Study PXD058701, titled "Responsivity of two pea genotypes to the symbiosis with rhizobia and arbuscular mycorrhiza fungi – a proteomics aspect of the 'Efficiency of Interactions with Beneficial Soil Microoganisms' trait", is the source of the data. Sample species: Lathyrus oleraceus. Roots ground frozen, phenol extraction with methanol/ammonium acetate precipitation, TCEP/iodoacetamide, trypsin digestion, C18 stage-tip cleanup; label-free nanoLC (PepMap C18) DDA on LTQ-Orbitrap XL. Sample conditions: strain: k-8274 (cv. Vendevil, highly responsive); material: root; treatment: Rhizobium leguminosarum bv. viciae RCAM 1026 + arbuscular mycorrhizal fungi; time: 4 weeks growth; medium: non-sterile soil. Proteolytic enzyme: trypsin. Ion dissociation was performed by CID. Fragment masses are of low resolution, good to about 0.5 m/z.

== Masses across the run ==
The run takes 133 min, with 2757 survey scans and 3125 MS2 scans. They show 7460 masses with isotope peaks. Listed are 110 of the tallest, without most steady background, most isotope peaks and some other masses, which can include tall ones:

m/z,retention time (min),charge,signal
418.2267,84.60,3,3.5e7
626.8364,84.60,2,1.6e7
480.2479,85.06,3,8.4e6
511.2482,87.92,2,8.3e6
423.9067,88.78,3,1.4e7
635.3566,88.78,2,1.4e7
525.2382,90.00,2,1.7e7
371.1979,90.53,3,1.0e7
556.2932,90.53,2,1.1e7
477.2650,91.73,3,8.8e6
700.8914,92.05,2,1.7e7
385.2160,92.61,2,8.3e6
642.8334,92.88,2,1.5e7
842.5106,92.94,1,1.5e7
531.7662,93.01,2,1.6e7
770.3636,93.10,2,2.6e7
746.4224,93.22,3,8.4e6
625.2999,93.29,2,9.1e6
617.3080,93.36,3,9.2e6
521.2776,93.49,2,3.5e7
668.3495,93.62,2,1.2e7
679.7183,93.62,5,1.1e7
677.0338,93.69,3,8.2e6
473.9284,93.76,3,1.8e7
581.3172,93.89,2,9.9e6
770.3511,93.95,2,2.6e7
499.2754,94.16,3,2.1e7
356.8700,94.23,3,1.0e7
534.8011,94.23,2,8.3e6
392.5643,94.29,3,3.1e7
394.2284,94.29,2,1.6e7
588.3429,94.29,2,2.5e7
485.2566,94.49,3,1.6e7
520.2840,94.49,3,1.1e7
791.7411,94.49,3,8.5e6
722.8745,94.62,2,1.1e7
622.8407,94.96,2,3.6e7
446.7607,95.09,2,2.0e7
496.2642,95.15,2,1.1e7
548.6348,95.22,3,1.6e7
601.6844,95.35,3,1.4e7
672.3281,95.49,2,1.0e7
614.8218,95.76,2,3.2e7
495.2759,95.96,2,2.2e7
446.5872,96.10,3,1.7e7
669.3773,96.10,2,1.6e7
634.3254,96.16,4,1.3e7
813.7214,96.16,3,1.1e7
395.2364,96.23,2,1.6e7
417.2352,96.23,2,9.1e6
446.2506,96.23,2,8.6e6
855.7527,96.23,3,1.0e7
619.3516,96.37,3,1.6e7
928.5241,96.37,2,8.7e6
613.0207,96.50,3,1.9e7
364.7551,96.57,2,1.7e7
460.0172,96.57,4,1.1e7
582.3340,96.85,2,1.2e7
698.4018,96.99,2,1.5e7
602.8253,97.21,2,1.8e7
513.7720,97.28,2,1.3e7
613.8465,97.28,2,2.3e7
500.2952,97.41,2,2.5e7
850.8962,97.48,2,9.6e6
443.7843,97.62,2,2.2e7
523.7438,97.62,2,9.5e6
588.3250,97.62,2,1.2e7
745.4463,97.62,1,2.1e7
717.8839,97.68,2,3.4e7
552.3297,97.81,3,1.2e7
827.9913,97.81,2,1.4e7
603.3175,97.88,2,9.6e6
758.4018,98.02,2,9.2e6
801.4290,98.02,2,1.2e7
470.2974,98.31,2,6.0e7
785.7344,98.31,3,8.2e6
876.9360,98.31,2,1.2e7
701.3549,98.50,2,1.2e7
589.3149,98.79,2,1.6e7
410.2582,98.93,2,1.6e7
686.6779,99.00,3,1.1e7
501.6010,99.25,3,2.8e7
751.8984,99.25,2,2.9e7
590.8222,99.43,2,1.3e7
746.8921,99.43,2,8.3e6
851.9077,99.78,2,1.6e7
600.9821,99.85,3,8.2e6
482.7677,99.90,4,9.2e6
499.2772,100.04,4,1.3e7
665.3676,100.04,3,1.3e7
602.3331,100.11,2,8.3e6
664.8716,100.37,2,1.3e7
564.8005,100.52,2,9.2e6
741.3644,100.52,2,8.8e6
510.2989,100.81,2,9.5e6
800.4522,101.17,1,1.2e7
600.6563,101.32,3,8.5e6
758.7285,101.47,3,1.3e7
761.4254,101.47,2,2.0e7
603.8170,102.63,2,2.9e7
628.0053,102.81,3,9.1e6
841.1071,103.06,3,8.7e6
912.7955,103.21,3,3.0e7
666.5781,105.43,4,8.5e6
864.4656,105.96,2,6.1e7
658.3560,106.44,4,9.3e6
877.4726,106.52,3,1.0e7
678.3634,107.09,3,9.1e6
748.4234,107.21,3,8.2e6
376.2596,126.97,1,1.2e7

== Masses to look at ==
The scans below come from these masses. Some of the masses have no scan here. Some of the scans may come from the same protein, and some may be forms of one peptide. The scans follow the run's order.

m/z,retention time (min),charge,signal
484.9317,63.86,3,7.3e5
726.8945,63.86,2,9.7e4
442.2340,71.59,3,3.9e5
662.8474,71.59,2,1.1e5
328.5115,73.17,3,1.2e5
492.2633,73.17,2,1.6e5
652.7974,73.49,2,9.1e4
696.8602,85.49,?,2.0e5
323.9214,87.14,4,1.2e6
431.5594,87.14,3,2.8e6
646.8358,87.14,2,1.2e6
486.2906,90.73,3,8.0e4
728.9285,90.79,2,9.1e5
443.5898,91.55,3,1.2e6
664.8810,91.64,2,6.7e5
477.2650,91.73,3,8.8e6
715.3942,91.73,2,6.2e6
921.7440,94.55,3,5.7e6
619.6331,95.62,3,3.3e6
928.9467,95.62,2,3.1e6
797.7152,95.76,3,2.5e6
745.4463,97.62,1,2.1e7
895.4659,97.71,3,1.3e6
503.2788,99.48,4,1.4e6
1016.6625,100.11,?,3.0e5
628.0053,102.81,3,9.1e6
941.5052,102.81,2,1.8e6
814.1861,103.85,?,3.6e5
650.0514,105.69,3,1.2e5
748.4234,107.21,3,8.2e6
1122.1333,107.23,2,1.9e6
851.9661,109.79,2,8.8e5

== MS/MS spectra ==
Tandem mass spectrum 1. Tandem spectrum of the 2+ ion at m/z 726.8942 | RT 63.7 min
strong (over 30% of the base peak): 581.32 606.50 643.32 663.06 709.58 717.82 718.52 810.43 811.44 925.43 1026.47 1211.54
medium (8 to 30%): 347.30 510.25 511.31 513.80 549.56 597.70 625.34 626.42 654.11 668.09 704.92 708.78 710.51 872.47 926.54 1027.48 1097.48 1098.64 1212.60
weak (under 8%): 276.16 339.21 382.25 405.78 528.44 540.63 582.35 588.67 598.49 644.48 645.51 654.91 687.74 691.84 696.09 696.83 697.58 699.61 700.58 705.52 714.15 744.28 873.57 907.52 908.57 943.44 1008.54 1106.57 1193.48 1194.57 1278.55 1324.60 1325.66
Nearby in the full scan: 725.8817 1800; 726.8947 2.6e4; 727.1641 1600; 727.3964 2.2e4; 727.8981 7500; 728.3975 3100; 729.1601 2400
Candidate: KINATDTKAYATR (very strong, 99%)
Ion assignments: y2 at 276.16 | b3-17 at 339.21 | y3 at 347.30 | y7^2 at 405.78 | y4 or b5-18 at 510.25 | y9^2 at 513.80 | b5 at 528.44 | y10^2 at 549.56 | y5 at 581.32 | y5 M+1 at 582.35 | y11^2 at 606.50 | b6-18 at 625.34 | b6-17 at 626.42 | b6 at 643.32 | b6 M+1 at 644.48 | y12^2 at 663.06 | y6 at 709.58 | y6 M+1 at 710.51 | parent-18^2 at 717.82 | b7 at 744.28 | y7 at 810.43 | y7 M+1 at 811.44 | b8 at 872.47 | b8 M+1 at 873.57 | y8-18 at 907.52 | y8 at 925.43 | y8 M+1 at 926.54 | b9 at 943.44 | y9-18 at 1008.54 | y9 at 1026.47 | y9 M+1 at 1027.48 | y10 at 1097.48 | y10 M+1 at 1098.64 | b10 at 1106.57 | y11-18 at 1193.48 | y11-17 at 1194.57 | y11 at 1211.54 | y11 M+1 at 1212.60 | b12 at 1278.55 | y12 at 1324.60 | y12 M+1 at 1325.66

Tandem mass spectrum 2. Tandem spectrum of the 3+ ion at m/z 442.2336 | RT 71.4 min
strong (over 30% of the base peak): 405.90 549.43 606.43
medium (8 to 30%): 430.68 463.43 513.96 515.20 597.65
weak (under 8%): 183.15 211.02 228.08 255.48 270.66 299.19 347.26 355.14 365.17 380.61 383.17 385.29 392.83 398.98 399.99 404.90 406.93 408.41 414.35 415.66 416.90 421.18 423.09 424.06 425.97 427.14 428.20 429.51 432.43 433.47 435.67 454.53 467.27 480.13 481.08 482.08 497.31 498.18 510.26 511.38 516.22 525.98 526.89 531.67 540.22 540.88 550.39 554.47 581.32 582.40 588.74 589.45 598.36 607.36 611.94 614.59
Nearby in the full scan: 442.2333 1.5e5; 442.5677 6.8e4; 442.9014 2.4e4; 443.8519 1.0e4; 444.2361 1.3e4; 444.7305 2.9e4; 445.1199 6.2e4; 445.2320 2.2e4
Relative to scan 1, the neutral mass is about 128.09 Da lighter. Shared peaks include that scan's y3, y5, y7^2, y9^2, y10^2 and y11^2.
Candidate: INATDTKAYATR (very strong, 99%)
Ion assignments: b2 at 228.08 | b3 at 299.19 | y3 at 347.26 | b4-17 at 383.17 | y7^2 at 405.90 | y8^2 at 463.43 | y4 at 510.26 | y4 M+1 at 511.38 | y9^2 at 513.96 | y10^2 at 549.43 | y5 at 581.32 | y5 M+1 at 582.40 | y11-18^2 or y11-17^2 at 597.65 | y11^2 at 606.43

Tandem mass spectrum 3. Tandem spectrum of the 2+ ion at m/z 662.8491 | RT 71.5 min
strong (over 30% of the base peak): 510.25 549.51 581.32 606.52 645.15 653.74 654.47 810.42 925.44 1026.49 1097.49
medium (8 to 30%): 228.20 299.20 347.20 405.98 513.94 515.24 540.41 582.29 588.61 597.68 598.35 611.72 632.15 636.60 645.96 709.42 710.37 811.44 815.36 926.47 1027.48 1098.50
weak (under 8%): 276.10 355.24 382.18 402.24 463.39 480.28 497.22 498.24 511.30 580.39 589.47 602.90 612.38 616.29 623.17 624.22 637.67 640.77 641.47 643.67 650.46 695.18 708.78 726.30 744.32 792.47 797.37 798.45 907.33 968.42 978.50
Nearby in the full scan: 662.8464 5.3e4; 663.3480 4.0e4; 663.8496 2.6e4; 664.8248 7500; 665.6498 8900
Same neutral mass as scan 2, in a different charge state and at about the same time. Shared peaks include scan 2's y3, y4, y5, y7^2, y8^2, y9^2, y10^2 and y11^2.
Candidate: INATDTKAYATR (very strong, 99%)
Ion assignments: b2 at 228.20 | y2 at 276.10 | b3 at 299.20 | y3 at 347.20 | y6^2 at 355.24 | b4-18 at 382.18 | y7^2 at 405.98 | y8^2 at 463.39 | b5-18 at 497.22 | y4 at 510.25 | y4 M+1 at 511.30 | y9^2 at 513.94 | b5 at 515.24 | y10-18^2 at 540.41 | y10^2 at 549.51 | y5 at 581.32 | y5 M+1 at 582.29 | b6-18 at 598.35 | y11^2 at 606.52 | b6 at 616.29 | parent-18^2 at 653.74 | y6 at 709.42 | y6 M+1 at 710.37 | b7-18 at 726.30 | b7 at 744.32 | y7-18 at 792.47 | b8-18 at 797.37 | y7 at 810.42 | y7 M+1 at 811.44 | b8 at 815.36 | y8 at 925.44 | y8 M+1 at 926.47 | b9 at 978.50 | y9 at 1026.49 | y9 M+1 at 1027.48 | y10 at 1097.49 | y10 M+1 at 1098.50

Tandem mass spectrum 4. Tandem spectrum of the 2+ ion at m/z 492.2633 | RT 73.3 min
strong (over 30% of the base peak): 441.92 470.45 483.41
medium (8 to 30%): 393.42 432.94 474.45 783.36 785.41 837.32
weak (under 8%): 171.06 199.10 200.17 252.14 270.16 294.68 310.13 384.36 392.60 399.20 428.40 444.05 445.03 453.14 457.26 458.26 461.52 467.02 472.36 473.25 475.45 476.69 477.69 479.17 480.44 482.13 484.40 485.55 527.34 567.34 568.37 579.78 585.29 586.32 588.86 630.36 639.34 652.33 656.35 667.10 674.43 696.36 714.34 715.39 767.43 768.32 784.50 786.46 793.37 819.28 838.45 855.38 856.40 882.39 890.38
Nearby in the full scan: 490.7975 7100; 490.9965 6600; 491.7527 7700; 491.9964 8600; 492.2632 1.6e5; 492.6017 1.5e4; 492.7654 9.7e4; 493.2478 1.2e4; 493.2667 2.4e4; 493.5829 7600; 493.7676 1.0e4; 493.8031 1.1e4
Candidate: TPAEKFYK (very strong, 99%)
Ion assignments: a2 at 171.06 | b2 at 199.10 | b3-18 at 252.14 | b3 at 270.16 | y2 at 310.13 | y6^2 at 393.42 | b4 at 399.20 | y7-18^2 at 432.94 | y7^2 at 441.92 | y3 at 457.26 | y3 M+1 at 458.26 | parent-18^2 at 483.41 | y4-18 at 567.34 | y4 at 585.29 | y4 M+1 at 586.32 | b6 at 674.43 | y5-18 at 696.36 | y5 at 714.34 | y5 M+1 at 715.39 | y6-18 at 767.43 | y6-18 M+1 at 768.32 | y6 at 785.41 | y6 M+1 at 786.46 | b7 at 837.32 | b7 M+1 at 838.45

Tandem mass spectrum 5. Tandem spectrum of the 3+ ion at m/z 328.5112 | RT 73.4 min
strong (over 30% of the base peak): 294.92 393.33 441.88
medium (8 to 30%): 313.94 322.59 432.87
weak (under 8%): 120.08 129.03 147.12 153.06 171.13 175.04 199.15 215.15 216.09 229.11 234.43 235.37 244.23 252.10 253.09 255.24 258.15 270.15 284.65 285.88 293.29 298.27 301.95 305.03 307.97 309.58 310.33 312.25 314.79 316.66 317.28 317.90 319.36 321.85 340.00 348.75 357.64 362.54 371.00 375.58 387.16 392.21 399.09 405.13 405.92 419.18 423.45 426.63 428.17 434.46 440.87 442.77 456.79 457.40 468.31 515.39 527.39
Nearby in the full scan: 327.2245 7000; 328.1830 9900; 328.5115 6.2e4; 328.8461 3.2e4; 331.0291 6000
Same neutral mass as scan 4, at another charge and at about the same time. Shared peaks include that scan's b2, b4, y2, y3, y6^2 and y7^2.
Candidate: TPAEKFYK (very strong, 99%)
Ion assignments: y1 at 147.12 | a2 at 171.13 | b2 at 199.15 | y7^3 at 294.92 | y2 at 310.33 | parent-18^3 at 322.59 | y6^2 at 393.33 | b4 at 399.09 | y7-18^2 at 432.87 | y7^2 at 441.88 | y3 at 457.40 | b5 at 527.39

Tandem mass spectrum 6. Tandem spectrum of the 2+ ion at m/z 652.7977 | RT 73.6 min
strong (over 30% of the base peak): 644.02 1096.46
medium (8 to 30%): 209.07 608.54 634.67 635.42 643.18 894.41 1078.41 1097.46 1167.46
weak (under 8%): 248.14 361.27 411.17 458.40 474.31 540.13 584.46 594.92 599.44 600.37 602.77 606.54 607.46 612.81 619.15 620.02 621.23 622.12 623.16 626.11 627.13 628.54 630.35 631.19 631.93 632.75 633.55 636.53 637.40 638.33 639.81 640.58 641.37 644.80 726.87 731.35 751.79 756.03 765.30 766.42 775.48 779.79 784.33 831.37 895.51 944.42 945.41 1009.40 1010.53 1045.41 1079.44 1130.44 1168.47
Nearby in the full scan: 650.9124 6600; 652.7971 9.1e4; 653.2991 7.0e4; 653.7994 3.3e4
Candidate: HASDEQYLGER (very strong, 99%)
Ion assignments: b2 at 209.07 | y3 at 361.27 | b4 at 411.17 | y4 at 474.31 | b5 at 540.13 | y5 at 637.40 | parent-18^2 at 644.02 | y6 at 765.30 | y6 M+1 at 766.42 | b7 at 831.37 | y7 at 894.41 | y7 M+1 at 895.51 | b8 at 944.42 | b8 M+1 at 945.41 | y8 at 1009.40 | y8 M+1 at 1010.53 | y9-18 at 1078.41 | y9 at 1096.46 | y9 M+1 at 1097.46 | b10 at 1130.44 | y10 at 1167.46 | y10 M+1 at 1168.47

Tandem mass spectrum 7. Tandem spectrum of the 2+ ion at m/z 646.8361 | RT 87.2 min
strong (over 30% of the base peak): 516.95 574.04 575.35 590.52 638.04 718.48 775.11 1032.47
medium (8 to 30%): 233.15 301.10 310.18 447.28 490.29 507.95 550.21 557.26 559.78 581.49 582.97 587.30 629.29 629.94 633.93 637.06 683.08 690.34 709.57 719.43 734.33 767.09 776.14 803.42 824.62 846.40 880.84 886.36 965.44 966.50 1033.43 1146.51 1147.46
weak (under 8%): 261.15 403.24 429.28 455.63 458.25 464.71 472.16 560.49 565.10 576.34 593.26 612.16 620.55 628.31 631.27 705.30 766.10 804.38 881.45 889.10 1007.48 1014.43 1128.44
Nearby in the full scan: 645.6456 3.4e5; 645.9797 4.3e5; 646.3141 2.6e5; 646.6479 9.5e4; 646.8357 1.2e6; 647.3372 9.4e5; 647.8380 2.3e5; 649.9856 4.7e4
Candidate: LFGGDIDKHYK (very strong, 99%)
Ion assignments: a2 at 233.15 | b2 at 261.15 | y2 at 310.18 | y3-18 at 429.28 | y3 at 447.28 | b5-18 at 472.16 | b5 at 490.29 | y9-18^2 at 507.95 | y9^2 at 516.95 | y4-18 at 557.26 | b10^2 at 574.04 | y4 at 575.35 | y4 M+1 at 576.34 | y10^2 at 590.52 | parent-18^2 at 638.04 | y5 at 690.34 | b7 at 718.48 | b7 M+1 at 719.43 | y6 at 803.42 | y6 M+1 at 804.38 | b8 at 846.40 | b9-18 at 965.44 | y9-18 at 1014.43 | y9 at 1032.47 | y9 M+1 at 1033.43 | b10-18 at 1128.44 | b10 at 1146.51 | b10 M+1 at 1147.46

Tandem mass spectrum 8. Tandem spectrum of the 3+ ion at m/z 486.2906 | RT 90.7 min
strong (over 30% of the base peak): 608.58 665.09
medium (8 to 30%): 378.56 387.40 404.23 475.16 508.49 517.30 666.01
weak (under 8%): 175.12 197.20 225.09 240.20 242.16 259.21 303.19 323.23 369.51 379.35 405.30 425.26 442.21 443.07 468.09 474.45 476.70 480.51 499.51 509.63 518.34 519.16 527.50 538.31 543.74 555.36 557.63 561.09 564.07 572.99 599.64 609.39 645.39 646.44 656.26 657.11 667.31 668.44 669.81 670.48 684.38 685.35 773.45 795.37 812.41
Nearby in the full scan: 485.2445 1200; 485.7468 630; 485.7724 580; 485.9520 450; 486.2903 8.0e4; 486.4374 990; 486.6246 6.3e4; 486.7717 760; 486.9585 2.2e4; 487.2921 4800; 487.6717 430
Candidate: KLAEIEQKLTQR (strong, 90%)
Ion assignments: y6-18^2 or y6-17^2 at 378.56 | y6^2 at 387.40 | y3 at 404.23 | y3 M+1 at 405.30 | b4-17 at 425.26 | y8^2 at 508.49 | y4 at 517.30 | b9^2 at 527.50 | b5 at 555.36 | y9^2 at 572.99 | y10^2 at 608.58 | y5 at 645.39 | y5 M+1 at 646.44 | y11^2 at 665.09 | b6-17 at 667.31 | b6-17 M+1 at 668.44 | b6 at 684.38 | b6 M+1 at 685.35 | y6 at 773.45 | b7-17 at 795.37 | b7 at 812.41

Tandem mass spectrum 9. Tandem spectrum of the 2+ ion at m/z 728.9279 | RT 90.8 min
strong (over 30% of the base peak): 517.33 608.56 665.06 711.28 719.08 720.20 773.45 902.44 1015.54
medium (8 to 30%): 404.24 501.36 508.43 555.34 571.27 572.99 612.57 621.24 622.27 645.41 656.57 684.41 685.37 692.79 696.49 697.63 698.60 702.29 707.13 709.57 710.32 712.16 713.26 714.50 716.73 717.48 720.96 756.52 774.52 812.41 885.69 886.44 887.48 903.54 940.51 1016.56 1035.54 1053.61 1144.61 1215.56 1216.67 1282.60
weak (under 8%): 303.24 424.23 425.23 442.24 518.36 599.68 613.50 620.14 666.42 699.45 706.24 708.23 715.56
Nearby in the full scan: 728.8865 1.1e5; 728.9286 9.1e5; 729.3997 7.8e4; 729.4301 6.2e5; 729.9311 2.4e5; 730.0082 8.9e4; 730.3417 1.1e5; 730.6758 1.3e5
Same neutral mass as scan 8, at another charge and at about the same time. Recurring here: that scan's y3, y4, y5, y6, y8^2, y9^2, y10^2 and y11^2.
Candidate: KLAEIEQKLTQR (very strong, 99%)
Ion assignments: y2 at 303.24 | y3 at 404.24 | b4-18 at 424.23 | b4-17 at 425.23 | b4 at 442.24 | y8^2 at 508.43 | y4 at 517.33 | y4 M+1 at 518.36 | b5 at 555.34 | y9^2 at 572.99 | y10^2 at 608.56 | y5 at 645.41 | y11^2 at 665.06 | b6-18 at 666.42 | b6 at 684.41 | b6 M+1 at 685.37 | parent-18^2 at 720.20 | y6 at 773.45 | y6 M+1 at 774.52 | b7 at 812.41 | y7 at 902.44 | y7 M+1 at 903.54 | b8 at 940.51 | y8 at 1015.54 | y8 M+1 at 1016.56 | b9-18 at 1035.54 | b9 at 1053.61 | y9 at 1144.61 | y10 at 1215.56 | y10 M+1 at 1216.67 | b11 at 1282.60

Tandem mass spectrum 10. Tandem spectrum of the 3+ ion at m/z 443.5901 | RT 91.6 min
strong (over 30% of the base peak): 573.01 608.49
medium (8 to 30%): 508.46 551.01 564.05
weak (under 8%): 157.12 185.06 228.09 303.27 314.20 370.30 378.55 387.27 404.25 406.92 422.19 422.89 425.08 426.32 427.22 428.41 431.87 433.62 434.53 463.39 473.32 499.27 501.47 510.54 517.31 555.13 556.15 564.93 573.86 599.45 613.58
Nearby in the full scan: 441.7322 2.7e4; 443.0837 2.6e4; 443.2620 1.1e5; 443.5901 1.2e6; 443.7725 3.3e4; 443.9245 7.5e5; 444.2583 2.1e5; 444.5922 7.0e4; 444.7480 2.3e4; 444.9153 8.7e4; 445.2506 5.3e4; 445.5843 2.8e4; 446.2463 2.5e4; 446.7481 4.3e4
Compared with scan 9, this peptide measures about 128.09 Da lighter. The peaks in common include that scan's y3, y4, y8^2, y9^2 and y10^2.
Candidate: LAEIEQKLTQR (very strong, 99%)
Ion assignments: b2 at 185.06 | y3 at 404.25 | y8^2 at 508.46 | y4 at 517.31 | y9-18^2 at 564.05 | y9^2 at 573.01 | y10-18^2 at 599.45 | y10^2 at 608.49

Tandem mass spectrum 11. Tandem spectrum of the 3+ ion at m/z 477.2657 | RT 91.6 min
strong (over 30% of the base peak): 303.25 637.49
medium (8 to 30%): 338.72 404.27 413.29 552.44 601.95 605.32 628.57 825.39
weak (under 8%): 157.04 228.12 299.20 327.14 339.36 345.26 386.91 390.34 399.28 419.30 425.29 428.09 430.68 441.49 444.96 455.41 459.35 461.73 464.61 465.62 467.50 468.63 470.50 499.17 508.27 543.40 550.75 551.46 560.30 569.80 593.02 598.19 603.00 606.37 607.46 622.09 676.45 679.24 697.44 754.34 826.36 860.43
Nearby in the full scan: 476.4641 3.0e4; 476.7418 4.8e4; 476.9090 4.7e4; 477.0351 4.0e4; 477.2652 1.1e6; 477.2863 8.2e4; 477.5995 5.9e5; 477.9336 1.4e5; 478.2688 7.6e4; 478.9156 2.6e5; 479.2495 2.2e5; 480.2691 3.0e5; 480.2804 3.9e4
Candidate: GVAVKDPSAPYGLR (very strong, 99%)
Ion assignments: b3 at 228.12 | y5^2 at 303.25 | y6^2 at 338.72 | y3 at 345.26 | b9-18^2 at 404.27 | b9^2 at 413.29 | b10^2 at 461.73 | y4 at 508.27 | y10^2 at 552.44 | y11^2 at 601.95 | y5 at 605.32 | y5 M+1 at 606.37 | b13^2 or y12-18^2 at 628.57 | y12^2 at 637.49 | b8 at 754.34 | b9 at 825.39 | b9 M+1 at 826.36 | y8 at 860.43

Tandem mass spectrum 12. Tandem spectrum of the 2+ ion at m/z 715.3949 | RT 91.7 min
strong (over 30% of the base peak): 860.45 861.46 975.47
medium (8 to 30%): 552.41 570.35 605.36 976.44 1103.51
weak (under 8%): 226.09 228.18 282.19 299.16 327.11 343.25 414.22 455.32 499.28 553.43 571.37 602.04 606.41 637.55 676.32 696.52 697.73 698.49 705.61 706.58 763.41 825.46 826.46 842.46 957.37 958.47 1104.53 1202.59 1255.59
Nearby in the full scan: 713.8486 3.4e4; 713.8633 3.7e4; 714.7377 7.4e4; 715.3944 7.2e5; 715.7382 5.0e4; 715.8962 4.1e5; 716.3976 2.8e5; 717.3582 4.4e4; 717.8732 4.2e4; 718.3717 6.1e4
Same neutral mass as scan 11, at another charge and at about the same time. Shared peaks include that scan's b3, b9, y5, y8, y11^2 and y12^2.
Candidate: GVAVKDPSAPYGLR (very strong, 99%)
Ion assignments: b3 at 228.18 | a4 at 299.16 | b4 at 327.11 | b5 at 455.32 | y10^2 or b6-18 at 552.41 | b6 at 570.35 | b6 M+1 at 571.37 | y11^2 at 602.04 | y5 at 605.36 | y5 M+1 at 606.41 | y12^2 at 637.55 | y6 at 676.32 | parent-18^2 at 706.58 | y7 at 763.41 | b9 at 825.46 | b9 M+1 at 826.46 | y8-18 at 842.46 | y8 at 860.45 | y8 M+1 at 861.46 | y9 at 975.47 | y9 M+1 at 976.44 | y10 at 1103.51 | y10 M+1 at 1104.53

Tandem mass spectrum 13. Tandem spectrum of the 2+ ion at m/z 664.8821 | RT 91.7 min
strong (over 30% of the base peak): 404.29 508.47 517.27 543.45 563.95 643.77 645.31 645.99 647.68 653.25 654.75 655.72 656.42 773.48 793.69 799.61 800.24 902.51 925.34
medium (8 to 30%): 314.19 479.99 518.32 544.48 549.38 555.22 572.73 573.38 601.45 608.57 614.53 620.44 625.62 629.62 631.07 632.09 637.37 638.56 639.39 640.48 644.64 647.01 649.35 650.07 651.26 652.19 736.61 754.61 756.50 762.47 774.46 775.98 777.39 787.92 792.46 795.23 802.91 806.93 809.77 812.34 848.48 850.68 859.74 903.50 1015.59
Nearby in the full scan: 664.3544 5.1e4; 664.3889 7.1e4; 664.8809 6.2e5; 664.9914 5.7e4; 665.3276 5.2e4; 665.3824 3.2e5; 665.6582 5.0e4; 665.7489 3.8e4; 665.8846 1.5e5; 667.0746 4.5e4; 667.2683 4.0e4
Same neutral mass as scan 10, in a different charge state and at about the same time. The peaks in common include that scan's y3, y4, y8^2 and y10^2.
Candidate: LAEIEQKLTQR (very strong, 99%)
Ion assignments: b3 at 314.19 | y3 at 404.29 | y8^2 at 508.47 | y4 at 517.27 | y4 M+1 at 518.32 | y10^2 at 608.57 | y5 at 645.31 | parent-18^2 at 655.72 | y6 at 773.48 | y6 M+1 at 774.46 | b7 at 812.34 | y7 at 902.51 | y7 M+1 at 903.50 | b8 at 925.34 | y8 at 1015.59

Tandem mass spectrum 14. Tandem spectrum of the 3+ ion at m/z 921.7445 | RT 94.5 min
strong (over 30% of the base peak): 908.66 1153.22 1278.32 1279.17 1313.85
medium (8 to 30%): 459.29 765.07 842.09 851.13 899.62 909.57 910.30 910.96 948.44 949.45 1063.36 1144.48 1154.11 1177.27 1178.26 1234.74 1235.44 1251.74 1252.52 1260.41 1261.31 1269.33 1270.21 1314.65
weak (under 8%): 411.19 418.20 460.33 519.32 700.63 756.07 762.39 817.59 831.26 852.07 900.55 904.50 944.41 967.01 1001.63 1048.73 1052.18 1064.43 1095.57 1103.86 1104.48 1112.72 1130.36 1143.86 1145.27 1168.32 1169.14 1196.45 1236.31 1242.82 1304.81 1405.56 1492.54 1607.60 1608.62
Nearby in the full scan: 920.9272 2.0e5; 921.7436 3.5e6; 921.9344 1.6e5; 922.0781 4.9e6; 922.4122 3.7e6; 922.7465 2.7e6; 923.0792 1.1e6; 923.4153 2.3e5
Compared with scan 6, this peptide measures about 1458.63 Da heavier. Recurring here: scan 6's b4, b7, b8 and b10.
Candidate: HASDEQYLGERIEGDDWTSDSQPK (very strong, 99%)
Ion assignments: b4 at 411.19 | y4 at 459.29 | y4 M+1 at 460.33 | y7 at 762.39 | b13^2 at 765.07 | b7 at 831.26 | b15-18^2 at 842.09 | b15^2 at 851.13 | b16-18^2 at 899.62 | b16^2 at 908.66 | y16^2 at 910.30 | b8 at 944.41 | y8 at 948.44 | y8 M+1 at 949.45 | y17^2 at 967.01 | y18^2 at 1048.73 | b18^2 at 1052.18 | y9 at 1063.36 | y9 M+1 at 1064.43 | b19^2 at 1095.57 | y19^2 at 1112.72 | b10 at 1130.36 | b20^2 at 1153.22 | y20^2 at 1177.27 | b21^2 at 1196.45 | y21^2 at 1234.74 | y11 at 1235.44 | y11 M+1 at 1236.31 | b22-18^2 at 1251.74 | b22^2 at 1260.41 | y22^2 at 1278.32 | y23^2 at 1313.85

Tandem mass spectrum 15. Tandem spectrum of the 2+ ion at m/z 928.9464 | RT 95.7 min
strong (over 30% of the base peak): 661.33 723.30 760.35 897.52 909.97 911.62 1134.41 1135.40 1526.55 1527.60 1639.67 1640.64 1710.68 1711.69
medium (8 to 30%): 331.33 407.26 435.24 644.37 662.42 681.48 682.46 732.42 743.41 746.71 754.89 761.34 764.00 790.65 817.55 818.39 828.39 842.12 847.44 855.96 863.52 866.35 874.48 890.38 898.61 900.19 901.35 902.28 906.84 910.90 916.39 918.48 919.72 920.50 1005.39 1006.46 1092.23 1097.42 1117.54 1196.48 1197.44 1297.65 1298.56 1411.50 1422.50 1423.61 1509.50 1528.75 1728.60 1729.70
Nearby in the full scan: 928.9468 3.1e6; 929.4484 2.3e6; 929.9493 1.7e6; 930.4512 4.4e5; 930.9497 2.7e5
Candidate: RFMPEVGTSEYNDLAK (very strong, 99%)
Ion assignments: a3 at 407.26 | b3 at 435.24 | b5 at 661.33 | b5 M+1 at 662.42 | y6 at 723.30 | b6-17 at 743.41 | b6 at 760.35 | b6 M+1 at 761.34 | b13^2 at 764.00 | b15^2 at 855.96 | a8 at 890.38 | b8 at 918.48 | parent-18^2 at 919.72 | b9 at 1005.39 | b9 M+1 at 1006.46 | y10 at 1097.42 | b10 at 1134.41 | b10 M+1 at 1135.40 | y11 at 1196.48 | y11 M+1 at 1197.44 | b11 at 1297.65 | b11 M+1 at 1298.56 | b12 at 1411.50 | y13 at 1422.50 | y13 M+1 at 1423.61 | b13-17 at 1509.50 | b13 at 1526.55 | b13 M+1 at 1527.60 | b14 at 1639.67 | b14 M+1 at 1640.64 | b15 at 1710.68 | b15 M+1 at 1711.69

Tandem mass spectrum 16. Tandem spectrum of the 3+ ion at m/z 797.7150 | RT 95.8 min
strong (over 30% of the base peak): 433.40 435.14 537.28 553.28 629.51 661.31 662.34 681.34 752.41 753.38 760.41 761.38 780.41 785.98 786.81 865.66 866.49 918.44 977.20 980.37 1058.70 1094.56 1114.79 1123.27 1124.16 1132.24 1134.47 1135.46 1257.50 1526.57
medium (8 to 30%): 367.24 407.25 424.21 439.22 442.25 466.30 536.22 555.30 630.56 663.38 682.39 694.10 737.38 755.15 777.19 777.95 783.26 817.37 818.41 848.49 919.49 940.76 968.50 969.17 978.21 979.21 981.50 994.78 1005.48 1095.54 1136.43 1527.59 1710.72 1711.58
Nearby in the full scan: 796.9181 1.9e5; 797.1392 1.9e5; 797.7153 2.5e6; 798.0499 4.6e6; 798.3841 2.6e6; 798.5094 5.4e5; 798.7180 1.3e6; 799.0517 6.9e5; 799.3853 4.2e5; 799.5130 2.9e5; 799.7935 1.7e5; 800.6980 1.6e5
Compared with scan 15, this peptide measures about 534.24 Da heavier. Shared peaks include scan 15's b3, b5, b6, b8, b9, b10, b13 and b15. Moved by the same mass, divided by the ion's charge: that scan's b15^2 to 1123.27 (b19^2 here), y6 to 1257.50 (y10 here).
Candidate: RFMPEVGTSEYNDLAKNYEK (very strong, 99%)
Ion assignments: a3 at 407.25 | y7^2 at 433.40 | b3 at 435.14 | y3 at 439.22 | y4-17 at 536.22 | y4 at 553.28 | y10^2 at 629.51 | b5 at 661.31 | b5 M+1 at 662.34 | y5 at 681.34 | y5 M+1 at 682.39 | y11^2 at 694.10 | y12^2 at 737.38 | y6 at 752.41 | y6 M+1 at 753.38 | b6 at 760.41 | b6 M+1 at 761.38 | b7 at 817.37 | y7-17 at 848.49 | y7 or y15^2 at 865.66 | b8 at 918.44 | b8 M+1 at 919.49 | b17^2 at 977.20 | y17^2 at 979.21 | y8 at 980.37 | y8 M+1 at 981.50 | b9 at 1005.48 | b18^2 at 1058.70 | y9 at 1094.56 | y9 M+1 at 1095.54 | b19^2 at 1123.27 | b10 at 1134.47 | b10 M+1 at 1135.46 | y10 at 1257.50 | b13 at 1526.57 | b13 M+1 at 1527.59 | b15 at 1710.72 | b15 M+1 at 1711.58

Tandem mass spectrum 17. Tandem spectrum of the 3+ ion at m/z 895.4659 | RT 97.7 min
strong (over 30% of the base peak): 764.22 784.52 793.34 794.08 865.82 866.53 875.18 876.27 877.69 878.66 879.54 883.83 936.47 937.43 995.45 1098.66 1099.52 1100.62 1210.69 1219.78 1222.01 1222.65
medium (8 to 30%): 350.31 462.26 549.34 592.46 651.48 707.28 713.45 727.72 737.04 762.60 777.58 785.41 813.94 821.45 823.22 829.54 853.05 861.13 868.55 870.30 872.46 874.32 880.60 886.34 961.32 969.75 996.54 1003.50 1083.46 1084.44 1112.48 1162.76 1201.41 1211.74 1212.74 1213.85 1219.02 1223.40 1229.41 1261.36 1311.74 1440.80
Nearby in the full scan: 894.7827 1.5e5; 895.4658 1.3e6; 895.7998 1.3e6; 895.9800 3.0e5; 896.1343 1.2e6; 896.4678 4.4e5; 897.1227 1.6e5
Candidate: IQTFPIKSNLDSQLYGDNTSTITK (strong, 90%)
Ion assignments: y4 at 462.26 | y5 at 549.34 | b13^2 at 737.04 | y7 at 764.22 | b14-18^2 at 784.52 | b14^2 at 793.34 | b15^2 at 875.18 | y9 at 936.47 | y9 M+1 at 937.43 | b17^2 at 961.32 | y10 at 1099.52 | y10 M+1 at 1100.62 | b20^2 at 1112.48 | b21^2 or y21-18^2 at 1162.76 | y11 at 1212.74 | b22^2 at 1219.02 | y22^2 at 1222.01

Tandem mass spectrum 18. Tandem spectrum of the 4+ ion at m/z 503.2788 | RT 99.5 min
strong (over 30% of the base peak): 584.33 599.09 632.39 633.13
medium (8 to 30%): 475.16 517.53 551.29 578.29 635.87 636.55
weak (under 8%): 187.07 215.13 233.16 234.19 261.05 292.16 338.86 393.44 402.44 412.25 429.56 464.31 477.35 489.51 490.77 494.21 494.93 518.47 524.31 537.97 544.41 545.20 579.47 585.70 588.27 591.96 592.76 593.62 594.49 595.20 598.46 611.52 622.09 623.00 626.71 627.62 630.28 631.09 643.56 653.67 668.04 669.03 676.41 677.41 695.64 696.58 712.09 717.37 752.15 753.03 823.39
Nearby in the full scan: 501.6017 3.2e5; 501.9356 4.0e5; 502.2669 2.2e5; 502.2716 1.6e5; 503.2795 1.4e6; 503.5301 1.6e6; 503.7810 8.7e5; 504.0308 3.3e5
Candidate: LFVLDHHDPLFPYLRK (very strong, 99%)
Ion assignments: a2 at 233.16 | b2 at 261.05 | y5^2 at 338.86 | y11^3 at 475.16 | b8^2 at 489.51 | y8^2 at 517.53 | b9^2 at 537.97 | y13^3 at 551.29 | y14^3 at 584.33 | b10^2 at 594.49 | y15^3 at 633.13 | b11^2 at 668.04 | y5 at 676.41 | y5 M+1 at 677.41

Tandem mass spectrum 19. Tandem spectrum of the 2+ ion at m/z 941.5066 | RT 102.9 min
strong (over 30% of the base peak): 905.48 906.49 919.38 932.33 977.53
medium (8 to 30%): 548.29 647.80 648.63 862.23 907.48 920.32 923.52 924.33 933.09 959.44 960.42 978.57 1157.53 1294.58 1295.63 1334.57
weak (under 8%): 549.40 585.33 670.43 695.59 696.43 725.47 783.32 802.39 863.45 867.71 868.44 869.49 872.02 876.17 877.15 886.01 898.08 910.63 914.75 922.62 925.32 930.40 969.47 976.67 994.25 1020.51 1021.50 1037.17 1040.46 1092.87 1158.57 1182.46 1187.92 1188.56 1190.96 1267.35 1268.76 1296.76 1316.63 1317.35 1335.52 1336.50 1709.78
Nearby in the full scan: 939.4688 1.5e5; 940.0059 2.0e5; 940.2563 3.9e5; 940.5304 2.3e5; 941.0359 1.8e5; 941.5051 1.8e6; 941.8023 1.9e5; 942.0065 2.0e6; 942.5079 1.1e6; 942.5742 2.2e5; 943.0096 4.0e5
Candidate: LFVLDHHDPLFPYLR (strong, 90%)
Ion assignments: y4 at 548.29 | y4 M+1 at 549.40 | y10^2 at 647.80 | b6 at 725.47 | y7 at 905.48 | y7 M+1 at 906.49 | parent-18^2 at 932.33 | b8-18 at 959.44 | b8-18 M+1 at 960.42 | b8 at 977.53 | b8 M+1 at 978.57 | y8 at 1020.51 | y8 M+1 at 1021.50 | y9 at 1157.53 | y9 M+1 at 1158.57 | y10 at 1294.58 | b11-18 at 1316.63 | b11 at 1334.57 | b11 M+1 at 1335.52

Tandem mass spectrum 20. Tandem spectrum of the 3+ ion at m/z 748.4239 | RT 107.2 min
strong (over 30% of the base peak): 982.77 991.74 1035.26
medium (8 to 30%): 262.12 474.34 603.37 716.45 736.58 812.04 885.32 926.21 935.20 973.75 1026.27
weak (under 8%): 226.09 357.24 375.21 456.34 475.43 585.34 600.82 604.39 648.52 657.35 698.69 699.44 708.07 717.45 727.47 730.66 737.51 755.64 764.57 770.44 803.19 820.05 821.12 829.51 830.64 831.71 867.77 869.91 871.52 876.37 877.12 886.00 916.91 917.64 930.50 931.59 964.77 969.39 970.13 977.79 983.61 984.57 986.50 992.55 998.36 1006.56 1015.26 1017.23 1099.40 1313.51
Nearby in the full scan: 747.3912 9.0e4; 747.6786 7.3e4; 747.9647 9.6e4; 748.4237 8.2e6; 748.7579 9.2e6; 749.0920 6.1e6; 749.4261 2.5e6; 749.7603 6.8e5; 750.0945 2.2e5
Candidate: TITPKNDTLTDLTIIEVLSR (very strong, 99%)
Ion assignments: y2 at 262.12 | y3 at 375.21 | y4 at 474.34 | y4 M+1 at 475.43 | y5 at 603.37 | y5 M+1 at 604.39 | b12^2 at 657.35 | b13^2 at 708.07 | y6 at 716.45 | y6 M+1 at 717.45 | b14-18^2 at 755.64 | b14^2 at 764.57 | b7 at 770.44 | b15-18^2 at 812.04 | b15^2 at 821.12 | y7 at 829.51 | y7 M+1 at 830.64 | b16^2 at 885.32 | b17-18^2 at 926.21 | y8 at 930.50 | y8 M+1 at 931.59 | b17^2 at 935.20 | b18-18^2 at 982.77 | b9 at 984.57 | b18^2 at 991.74 | y18^2 at 1015.26 | b19-18^2 at 1026.27 | b19^2 at 1035.26

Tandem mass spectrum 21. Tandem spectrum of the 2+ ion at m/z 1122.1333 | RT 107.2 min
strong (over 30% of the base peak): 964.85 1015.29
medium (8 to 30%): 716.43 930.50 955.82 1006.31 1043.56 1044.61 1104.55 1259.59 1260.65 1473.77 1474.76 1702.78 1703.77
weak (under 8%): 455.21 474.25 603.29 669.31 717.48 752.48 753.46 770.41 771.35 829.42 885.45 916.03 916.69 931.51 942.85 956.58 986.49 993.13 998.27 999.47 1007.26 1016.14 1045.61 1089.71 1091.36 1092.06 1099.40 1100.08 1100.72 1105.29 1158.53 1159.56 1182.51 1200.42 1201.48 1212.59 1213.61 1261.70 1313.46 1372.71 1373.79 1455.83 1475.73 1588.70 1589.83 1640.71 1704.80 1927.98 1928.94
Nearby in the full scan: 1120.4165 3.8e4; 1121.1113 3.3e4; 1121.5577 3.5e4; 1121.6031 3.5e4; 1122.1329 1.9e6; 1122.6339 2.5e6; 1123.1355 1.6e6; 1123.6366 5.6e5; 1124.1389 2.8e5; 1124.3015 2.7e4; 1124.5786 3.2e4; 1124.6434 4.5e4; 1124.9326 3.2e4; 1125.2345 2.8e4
Same neutral mass as scan 20, in a different charge state and at about the same time. The peaks in common include that scan's b7, b16^2, y4, y5, y6, y7, y8 and y18^2.
Candidate: TITPKNDTLTDLTIIEVLSR (very strong, 99%)
Ion assignments: y4 at 474.25 | y5 at 603.29 | y6 at 716.43 | y6 M+1 at 717.48 | b7 at 770.41 | b7 M+1 at 771.35 | y7 at 829.42 | b16^2 at 885.45 | y16^2 at 916.03 | y8 at 930.50 | y8 M+1 at 931.51 | y17^2 at 964.85 | y18^2 at 1015.29 | y9 at 1043.56 | y9 M+1 at 1044.61 | y10 at 1158.53 | y10 M+1 at 1159.56 | b11-18 at 1182.51 | b11 at 1200.42 | b11 M+1 at 1201.48 | y11 at 1259.59 | y11 M+1 at 1260.65 | y12 at 1372.71 | y12 M+1 at 1373.79 | y13-18 at 1455.83 | y13 at 1473.77 | y13 M+1 at 1474.76 | y14 at 1588.70 | y14 M+1 at 1589.83 | b15 at 1640.71 | y15 at 1702.78 | y15 M+1 at 1703.77 | y17 at 1927.98 | y17 M+1 at 1928.94

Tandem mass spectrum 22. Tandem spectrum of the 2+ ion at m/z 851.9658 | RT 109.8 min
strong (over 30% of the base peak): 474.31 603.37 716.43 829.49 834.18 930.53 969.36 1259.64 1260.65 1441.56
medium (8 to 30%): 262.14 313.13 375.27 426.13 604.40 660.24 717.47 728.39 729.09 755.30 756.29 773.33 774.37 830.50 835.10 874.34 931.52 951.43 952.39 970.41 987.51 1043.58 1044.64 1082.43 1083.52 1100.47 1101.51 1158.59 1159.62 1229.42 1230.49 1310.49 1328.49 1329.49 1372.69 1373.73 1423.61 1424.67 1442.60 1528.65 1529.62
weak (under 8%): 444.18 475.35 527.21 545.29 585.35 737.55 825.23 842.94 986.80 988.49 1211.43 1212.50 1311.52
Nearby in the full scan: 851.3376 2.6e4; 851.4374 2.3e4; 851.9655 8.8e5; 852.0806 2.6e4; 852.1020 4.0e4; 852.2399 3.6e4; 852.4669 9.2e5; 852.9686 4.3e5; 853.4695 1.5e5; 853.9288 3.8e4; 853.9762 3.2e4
Compared with scan 20, this peptide measures about 540.33 Da lighter. Shared peaks include that scan's y2, y3, y4, y5, y6, y7 and y8. Shifted by that mass: scan 20's b9 to 444.18 (b4 here).
Candidate: NDTLTDLTIIEVLSR (very strong, 99%)
Ion assignments: y2 at 262.14 | b3-18 at 313.13 | y3 at 375.27 | b4-18 at 426.13 | b4 at 444.18 | y4 at 474.31 | y4 M+1 at 475.35 | b5-18 at 527.21 | b5 at 545.29 | y5-18 at 585.35 | y5 at 603.37 | y5 M+1 at 604.40 | b6 at 660.24 | y6 at 716.43 | y6 M+1 at 717.47 | y13-18^2 at 728.39 | y13^2 at 737.55 | b7-18 at 755.30 | b7-17 at 756.29 | b7 at 773.33 | b7 M+1 at 774.37 | y7 at 829.49 | y7 M+1 at 830.50 | parent-18^2 at 842.94 | b8 at 874.34 | y8 at 930.53 | y8 M+1 at 931.52 | b9-18 at 969.36 | b9 at 987.51 | b9 M+1 at 988.49 | y9 at 1043.58 | y9 M+1 at 1044.64 | b10 at 1100.47 | b10 M+1 at 1101.51 | y10 at 1158.59 | y10 M+1 at 1159.62 | y11 at 1259.64 | y11 M+1 at 1260.65 | y12 at 1372.69 | y12 M+1 at 1373.73 | b13 at 1441.56 | b13 M+1 at 1442.60 | b14 at 1528.65 | b14 M+1 at 1529.62

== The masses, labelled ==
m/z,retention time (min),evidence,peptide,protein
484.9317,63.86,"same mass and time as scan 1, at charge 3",KINATDTKAYATR,loxN3
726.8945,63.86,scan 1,KINATDTKAYATR,loxN3
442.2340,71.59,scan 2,INATDTKAYATR,loxN3
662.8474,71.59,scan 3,INATDTKAYATR,loxN3
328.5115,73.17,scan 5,TPAEKFYK,Bet v I/Major latex protein domain-containing protein (A0A9D4XGP8)
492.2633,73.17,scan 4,TPAEKFYK,Bet v I/Major latex protein domain-containing protein (A0A9D4XGP8)
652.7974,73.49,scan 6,HASDEQYLGER,loxN3
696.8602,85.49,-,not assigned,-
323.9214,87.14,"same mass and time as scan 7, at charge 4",LFGGDIDKHYK,Bet v I/Major latex protein domain-containing protein (A0A9D4XGP8)
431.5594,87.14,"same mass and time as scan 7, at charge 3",LFGGDIDKHYK,Bet v I/Major latex protein domain-containing protein (A0A9D4XGP8)
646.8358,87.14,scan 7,LFGGDIDKHYK,Bet v I/Major latex protein domain-containing protein (A0A9D4XGP8)
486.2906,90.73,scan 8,KLAEIEQKLTQR,loxN3
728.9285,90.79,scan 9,KLAEIEQKLTQR,loxN3
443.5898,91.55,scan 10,LAEIEQKLTQR,loxN3
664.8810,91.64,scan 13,LAEIEQKLTQR,loxN3
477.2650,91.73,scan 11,GVAVKDPSAPYGLR,loxN3
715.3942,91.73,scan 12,GVAVKDPSAPYGLR,loxN3
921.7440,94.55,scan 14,HASDEQYLGERIEGDDWTSDSQPK,loxN3
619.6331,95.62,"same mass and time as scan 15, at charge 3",RFMPEVGTSEYNDLAK,loxN3
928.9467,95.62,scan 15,RFMPEVGTSEYNDLAK,loxN3
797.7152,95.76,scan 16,RFMPEVGTSEYNDLAKNYEK,loxN3
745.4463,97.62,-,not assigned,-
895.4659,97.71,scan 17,IQTFPIKSNLDSQLYGDNTSTITK,loxN3
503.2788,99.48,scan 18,LFVLDHHDPLFPYLRK,loxN3
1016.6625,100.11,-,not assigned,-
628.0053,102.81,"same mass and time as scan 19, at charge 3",LFVLDHHDPLFPYLR,loxN3
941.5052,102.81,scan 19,LFVLDHHDPLFPYLR,loxN3
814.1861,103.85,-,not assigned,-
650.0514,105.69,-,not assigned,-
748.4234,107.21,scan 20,TITPKNDTLTDLTIIEVLSR,loxN3
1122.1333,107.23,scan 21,TITPKNDTLTDLTIIEVLSR,loxN3
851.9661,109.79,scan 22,NDTLTDLTIIEVLSR,loxN3

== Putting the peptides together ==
- Scans 1, 2, 3, 6, 8, 9, 10, 11, 12, 13, 14, 15, 16, 17, 18, 19, 20, 21 and 22: 14 peptides of Lipoxygenase (loxN3, B7Z177). These scans cover residues 388-411, 432-459, 616-629, 740-759, 764-807 and 816-827 of its 866 residues.
- Scans 4, 5 and 7: 2 peptides of Bet v I/Major latex protein domain-containing protein (KIW84_044616, A0A9D4XGP8). These scans cover residues 15-22 and 87-97 of its 159 residues.